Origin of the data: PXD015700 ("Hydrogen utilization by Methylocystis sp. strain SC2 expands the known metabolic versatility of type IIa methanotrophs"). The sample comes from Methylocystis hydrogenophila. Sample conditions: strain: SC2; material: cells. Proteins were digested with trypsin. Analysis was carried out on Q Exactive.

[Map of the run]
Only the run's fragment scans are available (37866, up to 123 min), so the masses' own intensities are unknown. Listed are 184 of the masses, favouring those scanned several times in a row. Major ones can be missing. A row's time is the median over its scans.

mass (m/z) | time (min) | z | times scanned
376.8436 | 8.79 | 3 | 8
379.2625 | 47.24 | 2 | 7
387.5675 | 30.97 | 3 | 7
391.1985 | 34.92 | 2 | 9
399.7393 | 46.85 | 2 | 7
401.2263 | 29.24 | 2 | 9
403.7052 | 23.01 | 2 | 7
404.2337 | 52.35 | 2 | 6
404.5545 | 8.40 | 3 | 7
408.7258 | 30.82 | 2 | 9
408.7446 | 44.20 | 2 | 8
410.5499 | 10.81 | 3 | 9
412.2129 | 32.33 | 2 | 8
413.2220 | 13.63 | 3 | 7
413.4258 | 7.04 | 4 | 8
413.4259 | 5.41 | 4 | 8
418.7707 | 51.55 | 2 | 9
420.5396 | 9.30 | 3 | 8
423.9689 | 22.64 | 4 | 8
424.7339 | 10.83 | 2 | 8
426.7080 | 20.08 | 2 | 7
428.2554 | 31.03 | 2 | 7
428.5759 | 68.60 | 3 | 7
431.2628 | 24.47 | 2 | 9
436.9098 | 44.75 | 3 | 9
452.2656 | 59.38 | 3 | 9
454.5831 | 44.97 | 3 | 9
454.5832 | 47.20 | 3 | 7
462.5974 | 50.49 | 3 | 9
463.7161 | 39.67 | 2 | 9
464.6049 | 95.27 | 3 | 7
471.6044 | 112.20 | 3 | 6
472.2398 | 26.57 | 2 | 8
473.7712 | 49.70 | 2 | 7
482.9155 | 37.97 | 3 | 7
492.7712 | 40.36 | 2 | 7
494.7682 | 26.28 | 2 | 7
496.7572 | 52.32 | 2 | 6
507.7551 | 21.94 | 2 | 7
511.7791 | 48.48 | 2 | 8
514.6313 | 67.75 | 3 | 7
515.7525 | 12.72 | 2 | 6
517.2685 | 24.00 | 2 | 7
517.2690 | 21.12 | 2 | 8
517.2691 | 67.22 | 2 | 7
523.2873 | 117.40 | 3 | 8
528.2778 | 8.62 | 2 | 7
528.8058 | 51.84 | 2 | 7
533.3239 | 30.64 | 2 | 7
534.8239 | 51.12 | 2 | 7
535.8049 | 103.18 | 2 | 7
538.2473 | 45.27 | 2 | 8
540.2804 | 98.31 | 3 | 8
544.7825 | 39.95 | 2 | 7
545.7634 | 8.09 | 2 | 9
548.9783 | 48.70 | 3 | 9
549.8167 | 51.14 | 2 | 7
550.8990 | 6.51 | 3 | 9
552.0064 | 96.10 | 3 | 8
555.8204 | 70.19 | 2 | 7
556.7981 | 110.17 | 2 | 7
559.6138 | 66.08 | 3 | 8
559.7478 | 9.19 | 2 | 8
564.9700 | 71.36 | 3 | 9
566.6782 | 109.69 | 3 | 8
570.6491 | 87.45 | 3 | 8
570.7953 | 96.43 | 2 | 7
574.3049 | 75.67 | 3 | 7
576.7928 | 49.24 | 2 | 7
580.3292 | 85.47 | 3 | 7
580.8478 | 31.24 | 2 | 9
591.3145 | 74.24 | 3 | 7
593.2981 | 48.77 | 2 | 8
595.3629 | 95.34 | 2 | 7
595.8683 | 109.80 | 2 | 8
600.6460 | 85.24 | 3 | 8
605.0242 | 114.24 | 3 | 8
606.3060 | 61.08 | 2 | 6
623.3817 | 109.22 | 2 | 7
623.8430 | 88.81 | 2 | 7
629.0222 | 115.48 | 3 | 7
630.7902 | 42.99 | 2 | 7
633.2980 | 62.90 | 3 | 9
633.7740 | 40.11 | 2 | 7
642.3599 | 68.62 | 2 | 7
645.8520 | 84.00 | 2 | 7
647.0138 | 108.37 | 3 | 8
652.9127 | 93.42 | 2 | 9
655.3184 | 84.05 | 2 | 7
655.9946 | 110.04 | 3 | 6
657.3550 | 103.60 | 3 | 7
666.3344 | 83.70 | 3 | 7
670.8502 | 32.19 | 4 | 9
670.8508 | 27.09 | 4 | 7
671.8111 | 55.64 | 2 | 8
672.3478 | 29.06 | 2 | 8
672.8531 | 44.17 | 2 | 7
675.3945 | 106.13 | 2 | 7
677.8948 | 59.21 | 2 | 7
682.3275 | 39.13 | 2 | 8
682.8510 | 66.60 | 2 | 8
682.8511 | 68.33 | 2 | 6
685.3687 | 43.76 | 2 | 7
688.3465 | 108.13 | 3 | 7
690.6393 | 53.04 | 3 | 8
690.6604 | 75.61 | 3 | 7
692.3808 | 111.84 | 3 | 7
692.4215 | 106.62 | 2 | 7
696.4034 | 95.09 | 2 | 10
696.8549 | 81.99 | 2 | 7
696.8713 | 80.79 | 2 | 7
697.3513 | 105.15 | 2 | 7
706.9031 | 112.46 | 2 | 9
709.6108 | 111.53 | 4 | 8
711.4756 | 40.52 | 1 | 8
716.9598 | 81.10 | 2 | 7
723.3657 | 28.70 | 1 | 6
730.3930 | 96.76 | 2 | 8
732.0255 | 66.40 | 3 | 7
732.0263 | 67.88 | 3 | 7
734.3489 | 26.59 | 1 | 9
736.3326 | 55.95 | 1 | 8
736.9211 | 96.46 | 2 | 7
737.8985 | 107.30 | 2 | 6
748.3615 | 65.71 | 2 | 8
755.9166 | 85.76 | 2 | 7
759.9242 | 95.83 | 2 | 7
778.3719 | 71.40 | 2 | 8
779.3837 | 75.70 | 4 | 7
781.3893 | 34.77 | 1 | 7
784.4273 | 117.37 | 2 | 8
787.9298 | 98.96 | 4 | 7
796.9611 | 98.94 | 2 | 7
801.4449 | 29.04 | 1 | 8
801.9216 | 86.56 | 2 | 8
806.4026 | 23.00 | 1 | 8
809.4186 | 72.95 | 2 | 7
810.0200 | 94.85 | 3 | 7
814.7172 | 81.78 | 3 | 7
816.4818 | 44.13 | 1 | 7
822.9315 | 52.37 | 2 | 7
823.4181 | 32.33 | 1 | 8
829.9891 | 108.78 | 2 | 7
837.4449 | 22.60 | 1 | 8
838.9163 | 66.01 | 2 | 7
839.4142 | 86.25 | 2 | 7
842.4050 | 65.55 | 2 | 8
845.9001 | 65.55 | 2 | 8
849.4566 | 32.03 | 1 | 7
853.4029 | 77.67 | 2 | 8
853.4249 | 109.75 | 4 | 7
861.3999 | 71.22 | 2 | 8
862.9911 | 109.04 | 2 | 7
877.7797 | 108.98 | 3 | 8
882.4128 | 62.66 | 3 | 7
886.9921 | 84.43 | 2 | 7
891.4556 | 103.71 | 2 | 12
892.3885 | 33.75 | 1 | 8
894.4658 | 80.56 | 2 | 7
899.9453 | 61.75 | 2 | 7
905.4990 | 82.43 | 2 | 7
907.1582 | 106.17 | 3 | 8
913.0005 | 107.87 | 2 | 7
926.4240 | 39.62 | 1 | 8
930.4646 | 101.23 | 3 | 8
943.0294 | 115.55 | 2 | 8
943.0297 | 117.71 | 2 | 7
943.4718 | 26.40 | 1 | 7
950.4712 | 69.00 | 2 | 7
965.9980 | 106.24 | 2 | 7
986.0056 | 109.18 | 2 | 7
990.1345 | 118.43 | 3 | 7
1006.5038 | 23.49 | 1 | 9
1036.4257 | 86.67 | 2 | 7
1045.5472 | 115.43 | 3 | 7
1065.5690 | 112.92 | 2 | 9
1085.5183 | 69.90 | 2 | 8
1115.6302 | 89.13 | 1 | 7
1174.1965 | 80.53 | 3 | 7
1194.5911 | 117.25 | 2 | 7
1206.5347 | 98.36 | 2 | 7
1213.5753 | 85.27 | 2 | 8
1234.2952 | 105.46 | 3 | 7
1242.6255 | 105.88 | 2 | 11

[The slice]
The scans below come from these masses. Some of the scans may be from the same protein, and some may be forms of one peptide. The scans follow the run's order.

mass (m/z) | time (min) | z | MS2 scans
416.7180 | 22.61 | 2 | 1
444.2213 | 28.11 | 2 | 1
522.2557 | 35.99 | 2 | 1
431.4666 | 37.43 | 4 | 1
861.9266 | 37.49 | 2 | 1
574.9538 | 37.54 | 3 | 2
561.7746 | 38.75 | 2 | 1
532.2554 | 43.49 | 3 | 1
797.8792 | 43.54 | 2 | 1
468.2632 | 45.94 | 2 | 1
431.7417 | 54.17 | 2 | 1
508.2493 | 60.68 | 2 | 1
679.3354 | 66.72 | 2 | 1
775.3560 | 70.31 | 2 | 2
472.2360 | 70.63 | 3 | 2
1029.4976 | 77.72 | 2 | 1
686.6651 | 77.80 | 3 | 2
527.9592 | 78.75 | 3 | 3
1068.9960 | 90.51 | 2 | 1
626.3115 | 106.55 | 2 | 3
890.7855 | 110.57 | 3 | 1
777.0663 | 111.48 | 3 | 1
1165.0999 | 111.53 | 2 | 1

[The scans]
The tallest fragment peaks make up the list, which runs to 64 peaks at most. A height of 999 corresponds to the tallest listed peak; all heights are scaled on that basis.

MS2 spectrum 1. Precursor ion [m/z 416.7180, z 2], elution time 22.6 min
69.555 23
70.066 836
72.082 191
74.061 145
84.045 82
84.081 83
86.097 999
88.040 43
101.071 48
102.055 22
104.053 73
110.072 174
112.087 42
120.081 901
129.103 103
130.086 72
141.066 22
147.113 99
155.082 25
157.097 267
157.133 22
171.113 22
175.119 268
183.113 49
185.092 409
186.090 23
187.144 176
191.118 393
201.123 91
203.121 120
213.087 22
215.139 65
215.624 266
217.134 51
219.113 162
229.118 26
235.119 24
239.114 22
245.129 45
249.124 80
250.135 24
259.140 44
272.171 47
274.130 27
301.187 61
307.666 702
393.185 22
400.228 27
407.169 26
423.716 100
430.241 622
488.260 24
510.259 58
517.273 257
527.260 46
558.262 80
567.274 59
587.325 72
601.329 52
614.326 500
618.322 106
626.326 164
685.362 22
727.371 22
Rank 1: FAPSPTGR [fairly high]
Protein: Glutamate--tRNA ligase (gltX, A0ABX6EJR6, Methylocystis rosea)
Ion assignments: 175.119 y1, 430.241 y4, 215.624 y4++, 517.273 y5, 259.140 y5++, 614.326 y6, 307.666 y6++, 685.362 y7, 219.113 b2, 250.135 y5-H2O++, 191.118 a2, 157.097 internal PS-CO, 185.092 internal PS, 70.066 Imm-P, 74.061 Imm-T, 112.087 Imm-R-NH3, 120.081 Imm-F

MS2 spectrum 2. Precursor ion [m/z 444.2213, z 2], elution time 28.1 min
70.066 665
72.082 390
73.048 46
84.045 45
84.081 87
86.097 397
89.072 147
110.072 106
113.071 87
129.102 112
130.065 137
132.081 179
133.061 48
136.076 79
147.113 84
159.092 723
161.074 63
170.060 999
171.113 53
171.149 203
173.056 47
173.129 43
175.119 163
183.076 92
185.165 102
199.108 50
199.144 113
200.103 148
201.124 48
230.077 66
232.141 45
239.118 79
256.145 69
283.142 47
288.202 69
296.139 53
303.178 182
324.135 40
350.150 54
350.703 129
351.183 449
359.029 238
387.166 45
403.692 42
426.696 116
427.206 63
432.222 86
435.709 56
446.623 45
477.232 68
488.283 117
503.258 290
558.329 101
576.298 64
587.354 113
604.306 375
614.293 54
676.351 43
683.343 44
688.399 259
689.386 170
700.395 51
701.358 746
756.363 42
Rank 1: WPTAEQR [high]
Protein: Serine/threonine protein phosphatase (EHO51_08630, A0A3G8M474, Methylocystis rosea)
Ion assignments: 175.119 y1, 303.178 y2, 432.222 y3, 503.258 y4, 604.306 y5, 701.358 y6, 351.183 y6++, 683.343 y6-H2O, 256.145 a2, 435.709 parent-NH3++, 70.066 Imm-P, 84.045 Imm-E-H2O, 159.092 Imm-W

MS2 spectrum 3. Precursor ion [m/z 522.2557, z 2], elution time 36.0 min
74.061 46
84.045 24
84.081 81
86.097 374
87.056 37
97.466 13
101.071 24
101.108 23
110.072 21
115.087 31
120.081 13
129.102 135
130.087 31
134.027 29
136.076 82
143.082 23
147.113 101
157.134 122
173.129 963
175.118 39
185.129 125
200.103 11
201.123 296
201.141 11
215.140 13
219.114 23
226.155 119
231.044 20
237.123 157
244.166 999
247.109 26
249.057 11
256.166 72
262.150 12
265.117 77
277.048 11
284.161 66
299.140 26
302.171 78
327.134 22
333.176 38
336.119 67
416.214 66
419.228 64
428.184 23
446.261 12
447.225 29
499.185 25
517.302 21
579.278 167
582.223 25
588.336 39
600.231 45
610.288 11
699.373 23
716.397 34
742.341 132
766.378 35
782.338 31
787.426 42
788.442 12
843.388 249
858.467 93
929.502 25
Rank 1: SLTYYGDPK [high]
Protein: TlpA family protein disulfide reductase (F7D13_09945, A0ABX6EID8, Methylocystis rosea)
Ion assignments: 147.113 y1, 244.166 y2, 416.214 y4, 579.278 y5, 742.341 y6, 843.388 y7, 201.123 b2, 302.171 b3, 129.102 y1-H2O, 130.087 y1-NH3, 226.155 y2-H2O, 284.161 b3-H2O, 447.225 b4-H2O, 610.288 b5-H2O, 782.338 b7-H2O, 173.129 a2, 215.140 internal LT, 237.123 internal TY-CO, 247.109 internal TY-H2O, 265.117 internal TY, 299.140 internal YY-CO, 327.134 internal YY, 336.119 internal YGD, 428.184 internal TYY, 499.185 internal YYGD, 74.061 Imm-T, 84.081 Imm-K-NH3, 86.097 Imm-L/I, 101.108 Imm-K, 136.076 Imm-Y
Looks chimeric with: LAAAQAALGEK (2+, m/z 521.80): 185.129 b2, 256.166 b3, 333.176 y3, 446.261 y4, 517.302 y5, 588.336 y6, 716.397 y7, 787.426 y8, 858.467 y9, 929.502 y10

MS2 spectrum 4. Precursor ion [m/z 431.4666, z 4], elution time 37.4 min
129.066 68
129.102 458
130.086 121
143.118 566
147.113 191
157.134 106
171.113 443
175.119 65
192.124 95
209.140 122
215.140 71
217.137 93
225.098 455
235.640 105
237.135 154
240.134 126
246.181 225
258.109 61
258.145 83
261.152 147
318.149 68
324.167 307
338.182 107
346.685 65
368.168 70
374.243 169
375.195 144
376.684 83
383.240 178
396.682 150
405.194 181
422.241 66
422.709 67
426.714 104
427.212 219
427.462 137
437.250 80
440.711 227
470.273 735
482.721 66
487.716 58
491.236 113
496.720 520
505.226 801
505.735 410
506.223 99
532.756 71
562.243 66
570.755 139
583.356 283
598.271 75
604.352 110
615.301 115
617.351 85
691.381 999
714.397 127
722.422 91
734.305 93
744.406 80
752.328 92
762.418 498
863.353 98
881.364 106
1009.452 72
Rank 1: KEELDHGAEMLSHVK [high]
Protein: Serine/threonine protein phosphatase (EHO51_08630, A0A3G8M474, Methylocystis rosea)
Ion assignments: 147.113 y1, 246.181 y2, 383.240 y3, 192.124 y3++, 470.273 y4, 235.640 y4++, 583.356 y5, 714.397 y6, 258.145 b2, 615.301 b5, 376.684 b6++, 405.194 b7++, 440.711 b8++, 1009.452 b9, 570.755 b10++, 129.102 y1-H2O, 130.086 y1-NH3, 240.134 b2-H2O, 598.271 b5-NH3, 368.168 b6-NH3++, 396.682 b7-NH3++, 496.720 b9-NH3++, 562.243 b10-NH3++, 427.212 parent-NH3++++, 129.066 internal GA, 209.140 internal HV-CO, 225.098 internal SH, 237.135 internal HV, 258.109 internal GAE, 324.167 internal SHV, 338.182 internal LSH, 437.250 internal LSHV, 427.462 parent-NH3++++ isotope
Looks chimeric with: VASVMLGGK (2+, m/z 431.25): 171.113 b2, 374.243 y4, 604.352 y6, 691.381 y7, 762.418 y8

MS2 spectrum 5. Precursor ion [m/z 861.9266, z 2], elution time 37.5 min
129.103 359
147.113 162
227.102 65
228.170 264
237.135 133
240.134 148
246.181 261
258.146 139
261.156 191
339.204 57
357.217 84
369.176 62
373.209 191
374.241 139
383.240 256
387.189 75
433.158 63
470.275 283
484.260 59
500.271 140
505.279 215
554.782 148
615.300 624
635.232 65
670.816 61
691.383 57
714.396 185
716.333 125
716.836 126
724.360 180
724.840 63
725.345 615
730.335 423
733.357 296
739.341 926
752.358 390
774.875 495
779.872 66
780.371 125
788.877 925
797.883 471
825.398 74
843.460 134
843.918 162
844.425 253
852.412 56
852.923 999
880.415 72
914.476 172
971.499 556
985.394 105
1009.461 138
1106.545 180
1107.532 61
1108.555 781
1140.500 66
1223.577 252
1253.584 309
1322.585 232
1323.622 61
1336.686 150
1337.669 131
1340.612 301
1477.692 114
The same neutral mass as scan 4, at another charge and at about the same time. Recurring here: scan 4's b2, b5, b9, y1, y2, y3, y4 and y6.
Rank 1: KEELDHGAEMLSHVK [high]
Protein: Serine/threonine protein phosphatase (EHO51_08630, A0A3G8M474, Methylocystis rosea)
Ion assignments: 147.113 y1, 246.181 y2, 383.240 y3, 470.275 y4, 714.396 y6, 914.476 y8, 971.499 y9, 1108.555 y10, 554.782 y10++, 1223.577 y11, 733.357 y13++, 797.883 y14++, 258.146 b2, 387.189 b3, 500.271 b4, 615.300 b5, 752.358 b6, 880.415 b8, 1009.461 b9, 1140.500 b10, 1253.584 b11, 1340.612 b12, 670.816 b12++, 1477.692 b13, 739.341 b13++, 788.877 b14++, 129.103 y1-H2O, 228.170 y2-H2O, 724.360 y13-H2O++, 724.840 y13-NH3++, 240.134 b2-H2O, 369.176 b3-H2O, 730.335 b13-H2O++, 779.872 b14-H2O++, 780.371 b14-NH3++, 852.923 parent-H2O++, 237.135 internal HV

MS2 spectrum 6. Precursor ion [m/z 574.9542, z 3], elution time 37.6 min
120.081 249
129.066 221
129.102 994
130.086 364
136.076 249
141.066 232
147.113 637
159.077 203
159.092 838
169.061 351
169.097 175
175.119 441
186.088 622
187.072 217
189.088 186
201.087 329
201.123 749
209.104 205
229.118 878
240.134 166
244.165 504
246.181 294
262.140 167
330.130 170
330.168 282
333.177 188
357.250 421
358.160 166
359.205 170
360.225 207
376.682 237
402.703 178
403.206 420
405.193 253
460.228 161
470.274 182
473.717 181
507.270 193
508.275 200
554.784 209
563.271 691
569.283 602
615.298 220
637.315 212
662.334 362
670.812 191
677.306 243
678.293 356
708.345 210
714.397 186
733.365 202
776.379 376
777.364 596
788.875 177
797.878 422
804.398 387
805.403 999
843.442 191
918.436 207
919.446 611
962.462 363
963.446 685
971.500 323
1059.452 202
The same neutral mass as scan 5, in a different charge state and at about the same time. Recurring here: scan 5's y1, y2, y4, y6, y9, y10++, y13++ and y14++.
Rank 1: KEELDHGAEMLSHVK [high]
Protein: Serine/threonine protein phosphatase (EHO51_08630, A0A3G8M474, Methylocystis rosea)
Ion assignments: 147.113 y1, 246.181 y2, 470.274 y4, 714.397 y6, 843.442 y7, 971.500 y9, 554.784 y10++, 733.365 y13++, 797.878 y14++, 615.298 b5, 376.682 b6++, 405.193 b7++, 670.812 b12++, 788.875 b14++, 129.102 y1-H2O, 130.086 y1-NH3, 240.134 b2-H2O, 569.283 parent-NH3+++, 358.160 internal ELD

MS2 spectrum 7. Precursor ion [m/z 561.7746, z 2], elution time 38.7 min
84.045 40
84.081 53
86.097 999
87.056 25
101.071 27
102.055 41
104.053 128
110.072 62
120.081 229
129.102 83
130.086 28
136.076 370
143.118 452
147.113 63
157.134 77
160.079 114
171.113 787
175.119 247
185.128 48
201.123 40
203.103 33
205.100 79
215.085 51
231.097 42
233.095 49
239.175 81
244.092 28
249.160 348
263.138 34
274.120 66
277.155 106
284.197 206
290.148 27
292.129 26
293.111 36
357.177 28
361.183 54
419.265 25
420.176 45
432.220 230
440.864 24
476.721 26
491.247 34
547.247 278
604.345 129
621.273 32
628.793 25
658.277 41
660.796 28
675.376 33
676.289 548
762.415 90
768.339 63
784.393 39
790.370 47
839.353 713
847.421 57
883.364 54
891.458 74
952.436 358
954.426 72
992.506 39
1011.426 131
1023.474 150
Rank 1: VALYEDAADR [high]
Protein: Glutamate--tRNA ligase (gltX, A0ABX6EJR6, Methylocystis rosea)
Ion assignments: 175.119 y1, 290.148 y2, 361.183 y3, 432.220 y4, 547.247 y5, 676.289 y6, 839.353 y7, 420.176 y7++, 952.436 y8, 476.721 y8++, 1023.474 y9, 171.113 b2, 284.197 b3, 658.277 y6-H2O, 143.118 a2, 157.134 internal AL-CO, 185.128 internal AL, 249.160 internal LY-CO, 277.155 internal LY, 293.111 internal YE, 84.045 Imm-E-H2O, 86.097 Imm-L/I, 102.055 Imm-E, 136.076 Imm-Y

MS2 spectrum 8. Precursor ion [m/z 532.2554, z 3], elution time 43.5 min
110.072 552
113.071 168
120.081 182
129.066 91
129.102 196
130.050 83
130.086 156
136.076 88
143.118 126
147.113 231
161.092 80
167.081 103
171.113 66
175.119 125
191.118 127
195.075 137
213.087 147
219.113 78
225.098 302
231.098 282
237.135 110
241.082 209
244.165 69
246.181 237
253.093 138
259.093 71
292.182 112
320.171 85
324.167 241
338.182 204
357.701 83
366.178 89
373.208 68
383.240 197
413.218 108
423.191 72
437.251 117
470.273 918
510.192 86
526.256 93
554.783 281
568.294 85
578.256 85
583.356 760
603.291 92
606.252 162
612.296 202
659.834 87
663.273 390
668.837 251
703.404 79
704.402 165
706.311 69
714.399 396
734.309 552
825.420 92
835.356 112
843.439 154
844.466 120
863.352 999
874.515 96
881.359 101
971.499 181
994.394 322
Relative to scan 4, the neutral mass is about 128.09 Da lighter. Recurring here: scan 4's y1, y2, y3, y4, y5 and y6. Shifted by that mass: scan 4's b9 to 881.359 (b8 here).
Rank 1: EELDHGAEMLSHVK [high]
Protein: Serine/threonine protein phosphatase (EHO51_08630, A0A3G8M474, Methylocystis rosea)
Ion assignments: 147.113 y1, 246.181 y2, 383.240 y3, 470.273 y4, 583.356 y5, 292.182 y5++, 714.399 y6, 357.701 y6++, 843.439 y7, 971.499 y9, 554.783 y10++, 612.296 y11++, 668.837 y12++, 259.093 b2, 881.359 b8, 129.102 y1-H2O, 130.086 y1-NH3, 413.218 y7-H2O++, 603.291 y11-H2O++, 659.834 y12-H2O++, 241.082 b2-H2O, 606.252 b5-H2O, 663.273 b6-H2O, 734.309 b7-H2O, 863.352 b8-H2O, 994.394 b9-H2O, 231.098 a2, 526.256 parent-H2O+++, 129.066 internal GA, 225.098 internal SH, 237.135 internal HV, 253.093 internal DH, 320.171 internal LSH-H2O, 324.167 internal SHV, 338.182 internal LSH, 366.178 internal LDH, 437.251 internal LSHV, 110.072 Imm-H

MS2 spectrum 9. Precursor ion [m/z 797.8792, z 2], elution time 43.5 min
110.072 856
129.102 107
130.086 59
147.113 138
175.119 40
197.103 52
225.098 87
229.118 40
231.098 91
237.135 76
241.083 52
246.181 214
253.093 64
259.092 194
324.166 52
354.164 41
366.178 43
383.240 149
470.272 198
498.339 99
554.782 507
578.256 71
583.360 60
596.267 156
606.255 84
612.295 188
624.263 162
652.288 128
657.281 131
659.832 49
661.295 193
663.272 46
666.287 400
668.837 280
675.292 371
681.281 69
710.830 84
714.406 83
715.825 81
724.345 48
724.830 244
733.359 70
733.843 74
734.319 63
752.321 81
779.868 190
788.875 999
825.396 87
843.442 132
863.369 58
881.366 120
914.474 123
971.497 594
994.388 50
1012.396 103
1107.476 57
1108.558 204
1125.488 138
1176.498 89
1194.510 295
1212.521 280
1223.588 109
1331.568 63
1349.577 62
The same neutral mass as scan 8, in a different charge state and at about the same time. Recurring here: scan 8's y3, y4, y5, y7, y9, y10++, y11++ and y12++.
Rank 1: EELDHGAEMLSHVK [high]
Protein: Serine/threonine protein phosphatase (EHO51_08630, A0A3G8M474, Methylocystis rosea)
Ion assignments: 147.113 y1, 246.181 y2, 383.240 y3, 470.272 y4, 583.360 y5, 843.442 y7, 914.474 y8, 971.497 y9, 1108.558 y10, 554.782 y10++, 1223.588 y11, 612.295 y11++, 668.837 y12++, 733.359 y13++, 259.092 b2, 624.263 b5, 681.281 b6, 752.321 b7, 881.366 b8, 1012.396 b9, 1125.488 b10, 1212.521 b11, 1349.577 b12, 675.292 b12++, 724.830 b13++, 129.102 y1-H2O, 130.086 y1-NH3, 659.832 y12-H2O++, 241.083 b2-H2O, 354.164 b3-H2O, 606.255 b5-H2O, 663.272 b6-H2O, 994.388 b9-H2O, 1107.476 b10-H2O, 1194.510 b11-H2O, 1331.568 b12-H2O, 666.287 b12-H2O++, 715.825 b13-H2O++, 231.098 a2, 596.267 a5, 788.875 parent-H2O++, 197.103 internal SH-CO, 225.098 internal SH, 229.118 internal LD, 237.135 internal HV, 253.093 internal DH, 324.166 internal SHV, 366.178 internal LDH, 110.072 Imm-H

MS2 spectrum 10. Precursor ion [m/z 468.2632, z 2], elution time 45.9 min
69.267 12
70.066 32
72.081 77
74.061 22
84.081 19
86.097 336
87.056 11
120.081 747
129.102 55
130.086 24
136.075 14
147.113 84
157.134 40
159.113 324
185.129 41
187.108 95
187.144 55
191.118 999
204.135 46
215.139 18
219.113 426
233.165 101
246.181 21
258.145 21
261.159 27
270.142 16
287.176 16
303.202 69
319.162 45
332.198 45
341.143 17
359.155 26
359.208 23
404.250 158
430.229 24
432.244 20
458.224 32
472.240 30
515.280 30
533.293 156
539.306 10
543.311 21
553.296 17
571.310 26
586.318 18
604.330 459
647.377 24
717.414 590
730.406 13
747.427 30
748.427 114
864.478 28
Rank 1: AFLAETGVK [high]
Protein: TlpA family protein disulfide reductase (F7D13_09945, A0ABX6EID8, Methylocystis rosea)
Ion assignments: 147.113 y1, 246.181 y2, 303.202 y3, 404.250 y4, 533.293 y5, 604.330 y6, 717.414 y7, 359.208 y7++, 864.478 y8, 219.113 b2, 332.198 b3, 129.102 y1-H2O, 130.086 y1-NH3, 515.280 y5-H2O, 258.145 y5-H2O++, 586.318 y6-H2O, 191.118 a2, 157.134 internal LA-CO, 185.129 internal LA, 233.165 internal FL-CO, 261.159 internal FL, 359.155 internal AETG, 72.081 Imm-V, 74.061 Imm-T, 84.081 Imm-K-NH3, 86.097 Imm-L/I, 120.081 Imm-F

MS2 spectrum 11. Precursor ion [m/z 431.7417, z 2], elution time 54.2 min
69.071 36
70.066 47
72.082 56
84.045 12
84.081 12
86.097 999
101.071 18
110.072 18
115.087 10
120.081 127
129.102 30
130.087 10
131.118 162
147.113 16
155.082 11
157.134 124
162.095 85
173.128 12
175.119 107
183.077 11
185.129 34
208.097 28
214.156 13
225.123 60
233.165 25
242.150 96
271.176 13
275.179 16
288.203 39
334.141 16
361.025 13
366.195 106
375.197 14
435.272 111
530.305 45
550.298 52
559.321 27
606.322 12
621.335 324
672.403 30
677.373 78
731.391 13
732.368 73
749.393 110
Rank 1: IQAFVER [very low] or QIAFVER [very low]
Ion assignments, taking the likeliest candidate: 175.119 y1, 550.298 y4, 621.335 y5, 749.393 y6, 375.197 y6++, 242.150 b2, 559.321 b5, 731.391 y6-H2O, 732.368 y6-NH3, 366.195 y6-H2O++, 225.123 b2-NH3, 214.156 a2, 72.082 Imm-V, 84.045 Imm-E-H2O, 86.097 Imm-L/I, 101.071 Imm-Q, 120.081 Imm-F

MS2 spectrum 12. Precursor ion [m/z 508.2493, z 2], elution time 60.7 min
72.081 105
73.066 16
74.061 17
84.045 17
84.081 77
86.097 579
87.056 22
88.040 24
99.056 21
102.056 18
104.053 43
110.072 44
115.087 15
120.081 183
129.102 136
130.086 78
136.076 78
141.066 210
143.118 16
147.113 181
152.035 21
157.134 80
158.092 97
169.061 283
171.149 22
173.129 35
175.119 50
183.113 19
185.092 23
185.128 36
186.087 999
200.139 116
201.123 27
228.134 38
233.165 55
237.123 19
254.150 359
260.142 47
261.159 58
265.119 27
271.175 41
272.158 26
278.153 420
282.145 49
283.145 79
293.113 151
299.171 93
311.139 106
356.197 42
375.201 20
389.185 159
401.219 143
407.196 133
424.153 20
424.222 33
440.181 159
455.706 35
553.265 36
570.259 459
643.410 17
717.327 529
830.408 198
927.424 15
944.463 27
Rank 1: ANIFYEMK [high]
Protein: TlpA family protein disulfide reductase (F7D13_09945, A0ABX6EID8, Methylocystis rosea)
Ion assignments: 147.113 y1, 278.153 y2, 407.196 y3, 570.259 y4, 717.327 y5, 830.408 y6, 944.463 y7, 186.087 b2, 299.171 b3, 129.102 y1-H2O, 130.086 y1-NH3, 260.142 y2-H2O, 389.185 y3-H2O, 927.424 y7-NH3, 169.061 b2-NH3, 282.145 b3-NH3, 158.092 a2, 271.175 a3, 200.139 internal NI-CO, 228.134 internal NI, 233.165 internal IF-CO, 261.159 internal IF, 265.119 internal YE-CO, 283.145 internal FY-CO, 293.113 internal YE, 311.139 internal FY, 375.201 internal NIF, 424.153 internal YEM, 424.222 internal IFY, 440.181 internal FYE, 553.265 internal IFYE, 84.045 Imm-E-H2O, 84.081 Imm-K-NH3, 86.097 Imm-L/I, 87.056 Imm-N, 102.056 Imm-E, 104.053 Imm-M, 120.081 Imm-F, 136.076 Imm-Y

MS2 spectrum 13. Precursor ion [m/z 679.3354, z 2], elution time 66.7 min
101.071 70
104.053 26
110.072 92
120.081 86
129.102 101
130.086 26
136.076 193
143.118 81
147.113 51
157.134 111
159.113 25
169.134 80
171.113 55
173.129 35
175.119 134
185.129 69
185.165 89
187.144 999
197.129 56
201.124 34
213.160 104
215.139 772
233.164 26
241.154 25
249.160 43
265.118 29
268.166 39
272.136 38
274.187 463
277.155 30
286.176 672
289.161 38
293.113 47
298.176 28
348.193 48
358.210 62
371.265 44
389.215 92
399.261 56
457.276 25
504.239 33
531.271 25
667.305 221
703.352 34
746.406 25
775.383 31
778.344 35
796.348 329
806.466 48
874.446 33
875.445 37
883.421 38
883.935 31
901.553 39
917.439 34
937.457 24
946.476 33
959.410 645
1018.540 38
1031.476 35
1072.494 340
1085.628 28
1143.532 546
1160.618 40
Rank 1: TLALYEYDDVR [high]
Protein: Glutamate--tRNA ligase (gltX, A0ABX6EJR6, Methylocystis rosea)
Ion assignments: 175.119 y1, 274.187 y2, 389.215 y3, 504.239 y4, 667.305 y5, 796.348 y6, 959.410 y7, 1072.494 y8, 1143.532 y9, 215.139 b2, 286.176 b3, 399.261 b4, 778.344 y6-H2O, 197.129 b2-H2O, 268.166 b3-H2O, 187.144 a2, 371.265 a4, 157.134 internal LA-CO, 185.129 internal LA, 249.160 internal LY-CO, 265.118 internal YE-CO, 277.155 internal LY, 293.113 internal YE, 348.193 internal ALY, 136.076 Imm-Y

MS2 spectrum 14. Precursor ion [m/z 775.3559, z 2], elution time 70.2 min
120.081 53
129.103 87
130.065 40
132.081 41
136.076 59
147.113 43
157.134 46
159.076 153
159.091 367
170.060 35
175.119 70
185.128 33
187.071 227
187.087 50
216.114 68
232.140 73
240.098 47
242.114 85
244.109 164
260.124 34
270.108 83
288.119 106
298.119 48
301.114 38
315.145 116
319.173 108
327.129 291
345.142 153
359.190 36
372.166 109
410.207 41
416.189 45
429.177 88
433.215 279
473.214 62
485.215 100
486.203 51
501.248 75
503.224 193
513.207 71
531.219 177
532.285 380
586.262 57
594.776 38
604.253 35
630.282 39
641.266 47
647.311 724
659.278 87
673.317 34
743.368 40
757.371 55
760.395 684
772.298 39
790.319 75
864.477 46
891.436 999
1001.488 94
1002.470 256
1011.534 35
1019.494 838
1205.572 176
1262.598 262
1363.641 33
Rank 1: DATGWQMIDVNSGR [high]
Protein: Serine/threonine protein phosphatase (EHO51_08630, A0A3G8M474, Methylocystis rosea)
Ion assignments: 175.119 y1, 232.140 y2, 319.173 y3, 433.215 y4, 532.285 y5, 647.311 y6, 760.395 y7, 891.436 y8, 1019.494 y9, 1205.572 y10, 1262.598 y11, 1363.641 y12, 187.071 b2, 288.119 b3, 345.142 b4, 531.219 b5, 659.278 b6, 790.319 b7, 416.189 y4-NH3, 630.282 y6-NH3, 743.368 y7-NH3, 1001.488 y9-H2O, 1002.470 y9-NH3, 501.248 y9-H2O++, 594.776 y10-NH3++, 673.317 y12-H2O++, 270.108 b3-H2O, 327.129 b4-H2O, 513.207 b5-H2O, 641.266 b6-H2O, 159.076 a2, 260.124 a3, 503.224 a5, 216.114 internal GW-CO, 244.109 internal GW, 315.145 internal WQ, 372.166 internal GWQ, 473.214 internal TGWQ, 159.091 Imm-W

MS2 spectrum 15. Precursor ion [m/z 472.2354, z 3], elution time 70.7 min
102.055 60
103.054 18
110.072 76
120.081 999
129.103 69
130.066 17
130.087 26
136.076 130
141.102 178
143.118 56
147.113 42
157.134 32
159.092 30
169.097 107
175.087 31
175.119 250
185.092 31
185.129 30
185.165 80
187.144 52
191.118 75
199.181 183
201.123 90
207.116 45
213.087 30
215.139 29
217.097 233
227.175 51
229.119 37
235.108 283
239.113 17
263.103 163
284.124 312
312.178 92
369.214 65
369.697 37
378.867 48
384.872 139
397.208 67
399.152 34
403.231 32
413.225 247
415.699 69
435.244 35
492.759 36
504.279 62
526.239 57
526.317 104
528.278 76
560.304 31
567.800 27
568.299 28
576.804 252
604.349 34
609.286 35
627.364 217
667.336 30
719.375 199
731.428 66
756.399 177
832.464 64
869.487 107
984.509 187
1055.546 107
Rank 1: FDPADLETLTHR [high]
Protein: Glutamate--tRNA ligase (gltX, A0ABX6EJR6, Methylocystis rosea)
Ion assignments: 175.119 y1, 312.178 y2, 413.225 y3, 207.116 y3++, 756.399 y6, 869.487 y7, 435.244 y7++, 984.509 y8, 492.759 y8++, 1055.546 y9, 528.278 y9++, 576.804 y10++, 384.872 y10+++, 263.103 b2, 369.697 y6-H2O++, 567.800 y10-H2O++, 235.108 a2, 141.102 internal PA-CO, 169.097 internal PA, 185.092 internal DP-CO, 187.144 internal TL-CO, 201.123 internal DL-CO, 213.087 internal DP, 215.139 internal TL, 229.119 internal DL, 239.113 internal TH, 284.124 internal DPA, 397.208 internal PADL, 399.152 internal DPAD, 102.055 Imm-E, 110.072 Imm-H, 120.081 Imm-F, 568.299 y10-H2O++ isotope

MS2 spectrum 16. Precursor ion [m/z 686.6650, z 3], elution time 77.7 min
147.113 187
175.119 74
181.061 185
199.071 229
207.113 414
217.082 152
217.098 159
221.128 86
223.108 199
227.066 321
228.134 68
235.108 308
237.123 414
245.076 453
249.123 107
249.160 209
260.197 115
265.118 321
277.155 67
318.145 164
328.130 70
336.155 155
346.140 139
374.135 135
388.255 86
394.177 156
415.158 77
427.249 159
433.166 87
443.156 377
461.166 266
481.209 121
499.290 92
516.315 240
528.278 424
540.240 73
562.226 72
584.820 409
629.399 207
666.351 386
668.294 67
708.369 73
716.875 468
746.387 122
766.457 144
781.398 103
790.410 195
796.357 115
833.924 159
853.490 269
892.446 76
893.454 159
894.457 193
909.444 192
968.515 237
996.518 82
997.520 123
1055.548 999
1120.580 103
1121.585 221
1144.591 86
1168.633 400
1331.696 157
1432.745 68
Rank 1: EDFSFTYISDSHIQQIK [high]
Protein: Serine/threonine protein phosphatase (EHO51_08630, A0A3G8M474, Methylocystis rosea)
Ion assignments: 147.113 y1, 260.197 y2, 388.255 y3, 516.315 y4, 629.399 y5, 766.457 y6, 853.490 y7, 427.249 y7++, 968.515 y8, 1055.548 y9, 528.278 y9++, 1168.633 y10, 584.820 y10++, 1331.696 y11, 666.351 y11++, 1432.745 y12, 716.875 y12++, 790.410 y13++, 833.924 y14++, 245.076 b2, 499.290 y4-NH3, 708.369 y12-NH3++, 781.398 y13-H2O++, 227.066 b2-H2O, 374.135 b3-H2O, 461.166 b4-H2O, 217.082 a2, 207.113 internal FS-CO, 217.098 internal FS-H2O, 221.128 internal FT-CO, 235.108 internal FS, 237.123 internal TY-CO, 249.123 internal FT, 249.160 internal YI-CO, 265.118 internal TY, 277.155 internal YI, 318.145 internal SFT-H2O, 336.155 internal SFT

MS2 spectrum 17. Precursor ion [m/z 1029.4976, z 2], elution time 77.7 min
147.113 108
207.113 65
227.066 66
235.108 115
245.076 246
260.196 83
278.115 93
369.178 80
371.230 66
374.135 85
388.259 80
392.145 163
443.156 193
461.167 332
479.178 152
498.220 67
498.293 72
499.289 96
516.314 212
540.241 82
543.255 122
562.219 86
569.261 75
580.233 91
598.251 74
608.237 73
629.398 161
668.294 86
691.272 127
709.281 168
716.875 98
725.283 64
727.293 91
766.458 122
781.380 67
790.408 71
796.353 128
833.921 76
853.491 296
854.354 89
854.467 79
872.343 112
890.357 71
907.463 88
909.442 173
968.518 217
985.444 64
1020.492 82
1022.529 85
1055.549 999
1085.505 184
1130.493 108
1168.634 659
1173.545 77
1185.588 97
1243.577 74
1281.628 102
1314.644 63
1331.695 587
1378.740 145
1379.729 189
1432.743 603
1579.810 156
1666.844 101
Same neutral mass as scan 16, in a different charge state and at about the same time. Recurring here: that scan's y8, y9, y10, y11, y12, y12++, y13++ and y14++.
Rank 1: EDFSFTYISDSHIQQIK [high]
Protein: Serine/threonine protein phosphatase (EHO51_08630, A0A3G8M474, Methylocystis rosea)
Ion assignments: 147.113 y1, 260.196 y2, 388.259 y3, 516.314 y4, 629.398 y5, 766.458 y6, 853.491 y7, 968.518 y8, 1055.549 y9, 1168.634 y10, 1331.695 y11, 1432.743 y12, 716.875 y12++, 1579.810 y13, 790.408 y13++, 1666.844 y14, 833.921 y14++, 907.463 y15++, 245.076 b2, 392.145 b3, 479.178 b4, 727.293 b6, 890.357 b7, 371.230 y3-NH3, 499.289 y4-NH3, 227.066 b2-H2O, 374.135 b3-H2O, 461.167 b4-H2O, 608.237 b5-H2O, 709.281 b6-H2O, 872.343 b7-H2O, 1020.492 parent-H2O++, 207.113 internal FS-CO, 235.108 internal FS

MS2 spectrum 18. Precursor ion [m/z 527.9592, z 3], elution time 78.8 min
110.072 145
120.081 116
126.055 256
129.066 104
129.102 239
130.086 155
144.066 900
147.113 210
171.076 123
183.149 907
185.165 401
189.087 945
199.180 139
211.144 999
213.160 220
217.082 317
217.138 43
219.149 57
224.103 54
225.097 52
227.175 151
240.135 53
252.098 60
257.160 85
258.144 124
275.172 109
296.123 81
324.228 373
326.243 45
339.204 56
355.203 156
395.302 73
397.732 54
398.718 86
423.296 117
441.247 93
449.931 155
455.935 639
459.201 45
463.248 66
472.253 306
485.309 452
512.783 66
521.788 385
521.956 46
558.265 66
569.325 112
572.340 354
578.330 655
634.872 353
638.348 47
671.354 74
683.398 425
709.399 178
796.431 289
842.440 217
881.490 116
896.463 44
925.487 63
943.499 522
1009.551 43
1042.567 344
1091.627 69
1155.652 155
Rank 1: DTPLIVFSHSPLQK [high]
Protein: Serine/threonine protein phosphatase (EHO51_08630, A0A3G8M474, Methylocystis rosea)
Ion assignments: 147.113 y1, 275.172 y2, 485.309 y4, 572.340 y5, 709.399 y6, 355.203 y6++, 796.431 y7, 398.718 y7++, 943.499 y8, 472.253 y8++, 1042.567 y9, 521.788 y9++, 1155.652 y10, 578.330 y10++, 634.872 y11++, 683.398 y12++, 455.935 y12+++, 217.082 b2, 129.102 y1-H2O, 130.086 y1-NH3, 257.160 y2-H2O, 258.144 y2-NH3, 925.487 y8-H2O, 463.248 y8-H2O++, 512.783 y9-H2O++, 569.325 y10-H2O++, 296.123 b3-H2O, 189.087 a2, 521.956 parent-H2O+++, 183.149 internal PL-CO, 185.165 internal IV-CO, 199.180 internal LI-CO, 211.144 internal PL, 213.160 internal IV, 225.097 internal SH, 227.175 internal LI, 324.228 internal PLI, 326.243 internal LIV, 339.204 internal PLQ, 423.296 internal PLIV, 459.201 internal FSHS, 110.072 Imm-H, 120.081 Imm-F

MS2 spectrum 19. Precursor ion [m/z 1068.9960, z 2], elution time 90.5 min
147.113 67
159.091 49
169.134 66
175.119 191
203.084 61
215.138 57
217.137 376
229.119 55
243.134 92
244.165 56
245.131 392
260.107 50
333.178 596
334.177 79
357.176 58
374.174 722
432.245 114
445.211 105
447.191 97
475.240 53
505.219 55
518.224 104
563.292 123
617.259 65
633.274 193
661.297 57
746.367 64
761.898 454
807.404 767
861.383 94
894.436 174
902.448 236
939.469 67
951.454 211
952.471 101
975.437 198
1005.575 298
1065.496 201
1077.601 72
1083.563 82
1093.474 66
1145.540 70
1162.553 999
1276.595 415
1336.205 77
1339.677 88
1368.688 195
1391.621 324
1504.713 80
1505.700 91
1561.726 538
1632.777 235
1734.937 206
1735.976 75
Rank 1: MLEMAGLDNPNGSPFMVGEK [high]
Protein: Serine/threonine protein phosphatase (EHO51_08630, A0A3G8M474, Methylocystis rosea)
Ion assignments: 147.113 y1, 333.178 y3, 432.245 y4, 563.292 y5, 807.404 y7, 894.436 y8, 951.454 y9, 1065.496 y10, 1162.553 y11, 1276.595 y12, 1391.621 y13, 1504.713 y14, 1561.726 y15, 1632.777 y16, 245.131 b2, 374.174 b3, 505.219 b4, 633.274 b6, 746.367 b7, 861.383 b8, 975.437 b9, 1145.540 y11-NH3, 217.137 a2, 203.084 internal MA, 215.138 internal LE-CO, 229.119 internal LD, 243.134 internal LE, 260.107 internal MAG, 357.176 internal AGLD, 445.211 internal LEMA, 475.240 internal PFMV, 661.297 internal PFMVGE

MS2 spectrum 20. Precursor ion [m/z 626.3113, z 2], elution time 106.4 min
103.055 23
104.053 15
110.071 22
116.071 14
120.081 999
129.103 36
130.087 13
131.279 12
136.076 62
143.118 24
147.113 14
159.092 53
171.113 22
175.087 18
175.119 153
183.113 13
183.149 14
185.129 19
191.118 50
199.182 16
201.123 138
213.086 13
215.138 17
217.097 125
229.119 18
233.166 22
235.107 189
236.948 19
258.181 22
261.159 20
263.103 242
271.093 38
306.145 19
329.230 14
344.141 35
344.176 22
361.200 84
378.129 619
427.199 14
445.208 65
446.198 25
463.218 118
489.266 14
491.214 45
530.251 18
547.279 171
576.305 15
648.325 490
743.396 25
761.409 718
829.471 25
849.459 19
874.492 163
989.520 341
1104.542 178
Rank 1: FDDILTWWR [high]
Protein: Glutamate--tRNA ligase (gltX, A0ABX6EJR6, Methylocystis rosea)
Ion assignments: 175.119 y1, 361.200 y2, 547.279 y3, 648.325 y4, 761.409 y5, 874.492 y6, 989.520 y7, 1104.542 y8, 263.103 b2, 378.129 b3, 491.214 b4, 344.176 y2-NH3, 530.251 y3-NH3, 743.396 y5-H2O, 235.107 a2, 463.218 a4, 201.123 internal DI-CO, 215.138 internal LT, 229.119 internal DI, 120.081 Imm-F, 159.092 Imm-W

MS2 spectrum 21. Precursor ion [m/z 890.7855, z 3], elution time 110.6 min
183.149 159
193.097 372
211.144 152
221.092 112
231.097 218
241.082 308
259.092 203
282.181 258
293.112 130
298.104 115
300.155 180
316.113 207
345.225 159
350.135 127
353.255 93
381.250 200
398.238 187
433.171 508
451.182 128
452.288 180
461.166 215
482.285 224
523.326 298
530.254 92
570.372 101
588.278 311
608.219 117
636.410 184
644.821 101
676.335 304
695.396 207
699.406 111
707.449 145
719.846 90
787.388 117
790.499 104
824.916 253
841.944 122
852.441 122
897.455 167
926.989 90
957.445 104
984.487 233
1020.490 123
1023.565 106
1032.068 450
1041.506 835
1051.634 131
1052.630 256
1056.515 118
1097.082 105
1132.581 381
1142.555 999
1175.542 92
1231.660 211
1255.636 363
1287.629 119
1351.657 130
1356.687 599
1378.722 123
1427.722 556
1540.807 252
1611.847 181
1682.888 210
Rank 1: EEGYEPLAVAALATLTGSSDNVHAVR [high]
Protein: Glutamate--tRNA ligase (gltX, A0ABX6EJR6, Methylocystis rosea)
Ion assignments: 345.225 y3, 482.285 y4, 695.396 y6, 897.455 y8, 984.487 y9, 1041.506 y10, 1142.555 y11, 1255.636 y12, 1356.687 y13, 1427.722 y14, 1540.807 y15, 1611.847 y16, 1682.888 y17, 841.944 y17++, 926.989 y19++, 1032.068 y21++, 259.092 b2, 316.113 b3, 608.219 b5, 241.082 b2-H2O, 298.104 b3-H2O, 461.166 b4-H2O, 231.097 a2, 183.149 internal PL-CO, 193.097 internal GY-CO, 211.144 internal PL, 221.092 internal GY, 282.181 internal PLA, 293.112 internal YE, 350.135 internal EGY, 381.250 internal PLAV, 452.288 internal PLAVA, 523.326 internal PLAVAA

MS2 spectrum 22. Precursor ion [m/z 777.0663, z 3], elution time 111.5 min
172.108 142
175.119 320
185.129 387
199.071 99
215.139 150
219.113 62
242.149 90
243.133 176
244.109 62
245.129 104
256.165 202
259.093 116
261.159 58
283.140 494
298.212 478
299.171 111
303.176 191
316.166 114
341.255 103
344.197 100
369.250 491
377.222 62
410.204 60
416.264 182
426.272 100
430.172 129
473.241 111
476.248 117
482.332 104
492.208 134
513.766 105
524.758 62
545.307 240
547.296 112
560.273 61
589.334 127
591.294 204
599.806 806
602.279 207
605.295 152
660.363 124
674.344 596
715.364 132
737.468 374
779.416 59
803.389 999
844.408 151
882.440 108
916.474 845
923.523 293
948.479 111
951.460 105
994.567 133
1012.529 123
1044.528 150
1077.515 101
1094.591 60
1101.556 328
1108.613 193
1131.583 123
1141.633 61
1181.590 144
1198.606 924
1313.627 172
Rank 1: ALLALGYAGWDPGQLEEEIQR [high]
Protein: UPF0301 protein F7D13_14170 (F7D13_14170, A0ABX6EL57, Methylocystis rosea)
Ion assignments: 175.119 y1, 303.176 y2, 416.264 y3, 545.307 y4, 674.344 y5, 803.389 y6, 916.474 y7, 1044.528 y8, 1101.556 y9, 1198.606 y10, 599.806 y10++, 1313.627 y11, 185.129 b2, 298.212 b3, 369.250 b4, 482.332 b5, 1131.583 b11, 513.766 y8-H2O++, 1181.590 y10-NH3, 591.294 y10-NH3++, 341.255 a4, 215.139 internal LE-CO, 242.149 internal QL, 243.133 internal LE, 244.109 internal GW, 259.093 internal EE, 283.140 internal PGQ, 299.171 internal GQL, 430.172 internal AGWD

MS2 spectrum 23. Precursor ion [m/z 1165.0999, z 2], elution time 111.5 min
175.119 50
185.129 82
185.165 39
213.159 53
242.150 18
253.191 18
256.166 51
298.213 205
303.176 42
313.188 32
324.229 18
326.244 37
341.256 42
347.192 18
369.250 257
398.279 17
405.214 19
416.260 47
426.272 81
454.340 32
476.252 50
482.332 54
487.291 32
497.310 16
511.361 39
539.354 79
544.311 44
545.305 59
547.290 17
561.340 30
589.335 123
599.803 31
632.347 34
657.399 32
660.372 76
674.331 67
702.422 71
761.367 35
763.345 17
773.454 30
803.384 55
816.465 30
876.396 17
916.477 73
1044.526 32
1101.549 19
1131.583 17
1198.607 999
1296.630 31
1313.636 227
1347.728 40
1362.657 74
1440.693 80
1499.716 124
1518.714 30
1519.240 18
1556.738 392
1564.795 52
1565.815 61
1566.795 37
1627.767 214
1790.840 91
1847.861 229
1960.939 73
Same neutral mass as scan 22, at another charge and at about the same time. Shared peaks include scan 22's y4, y6, y7, y8, y9, y10, y10++ and y11.
Rank 1: ALLALGYAGWDPGQLEEEIQR [fairly high]
Protein: UPF0301 protein F7D13_14170 (F7D13_14170, A0ABX6EL57, Methylocystis rosea)
Ion assignments: 175.119 y1, 303.176 y2, 416.260 y3, 545.305 y4, 803.384 y6, 916.477 y7, 1044.526 y8, 1101.549 y9, 1198.607 y10, 599.803 y10++, 1313.636 y11, 1499.716 y12, 1556.738 y13, 1627.767 y14, 1790.840 y15, 1847.861 y16, 1960.939 y17, 185.129 b2, 298.213 b3, 369.250 b4, 482.332 b5, 539.354 b6, 702.422 b7, 773.454 b8, 1131.583 b11, 341.256 a4, 454.340 a5, 511.361 a6, 242.150 internal QL, 405.214 internal ALGY

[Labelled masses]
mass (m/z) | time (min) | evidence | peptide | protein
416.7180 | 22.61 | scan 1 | FAPSPTGR | gltX
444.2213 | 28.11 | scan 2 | WPTAEQR | Serine/threonine protein phosphatase (A0A3G8M474)
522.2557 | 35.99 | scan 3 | SLTYYGDPK | TlpA family protein disulfide reductase (A0ABX6EID8)
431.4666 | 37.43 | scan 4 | KEELDHGAEMLSHVK | Serine/threonine protein phosphatase (A0A3G8M474)
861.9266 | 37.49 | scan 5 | KEELDHGAEMLSHVK | Serine/threonine protein phosphatase (A0A3G8M474)
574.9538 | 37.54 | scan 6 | KEELDHGAEMLSHVK | Serine/threonine protein phosphatase (A0A3G8M474)
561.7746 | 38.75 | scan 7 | VALYEDAADR | gltX
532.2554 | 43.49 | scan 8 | EELDHGAEMLSHVK | Serine/threonine protein phosphatase (A0A3G8M474)
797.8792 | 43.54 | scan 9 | EELDHGAEMLSHVK | Serine/threonine protein phosphatase (A0A3G8M474)
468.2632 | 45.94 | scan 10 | AFLAETGVK | TlpA family protein disulfide reductase (A0ABX6EID8)
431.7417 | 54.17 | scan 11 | IQAFVER (only a guess) | -
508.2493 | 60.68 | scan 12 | ANIFYEMK | TlpA family protein disulfide reductase (A0ABX6EID8)
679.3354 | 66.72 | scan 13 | TLALYEYDDVR | gltX
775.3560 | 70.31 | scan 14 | DATGWQMIDVNSGR | Serine/threonine protein phosphatase (A0A3G8M474)
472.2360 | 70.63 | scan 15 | FDPADLETLTHR | gltX
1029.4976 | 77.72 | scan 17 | EDFSFTYISDSHIQQIK | Serine/threonine protein phosphatase (A0A3G8M474)
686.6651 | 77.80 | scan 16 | EDFSFTYISDSHIQQIK | Serine/threonine protein phosphatase (A0A3G8M474)
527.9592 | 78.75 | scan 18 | DTPLIVFSHSPLQK | Serine/threonine protein phosphatase (A0A3G8M474)
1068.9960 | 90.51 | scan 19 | MLEMAGLDNPNGSPFMVGEK | Serine/threonine protein phosphatase (A0A3G8M474)
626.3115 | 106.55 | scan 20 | FDDILTWWR | gltX
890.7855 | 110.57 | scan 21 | EEGYEPLAVAALATLTGSSDNVHAVR | gltX
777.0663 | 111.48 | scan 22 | ALLALGYAGWDPGQLEEEIQR | UPF0301 protein F7D13_14170 (A0ABX6EL57)
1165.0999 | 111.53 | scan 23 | ALLALGYAGWDPGQLEEEIQR | UPF0301 protein F7D13_14170 (A0ABX6EL57)

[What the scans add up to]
- Scans 1, 7, 13, 15, 20 and 21: 6 peptides of Glutamate--tRNA ligase (gltX, A0ABX6EJR6, Methylocystis rosea). These scans cover residues 8-15, 79-88, 258-283, 304-326 and 353-361 of its 450 residues.
- Scans 2, 4, 5, 6, 8, 9, 14, 16, 17, 18 and 19: 7 peptides of Serine/threonine protein phosphatase (EHO51_08630, A0A3G8M474, Methylocystis rosea). These scans cover residues 37-53, 94-108, 163-189, 204-217 and 302-315 of its 357 residues.
- Scans 3, 10 and 12: 3 peptides of TlpA family protein disulfide reductase (F7D13_09945, A0ABX6EID8, Methylocystis rosea). These scans cover residues 169-194 of its 242 residues.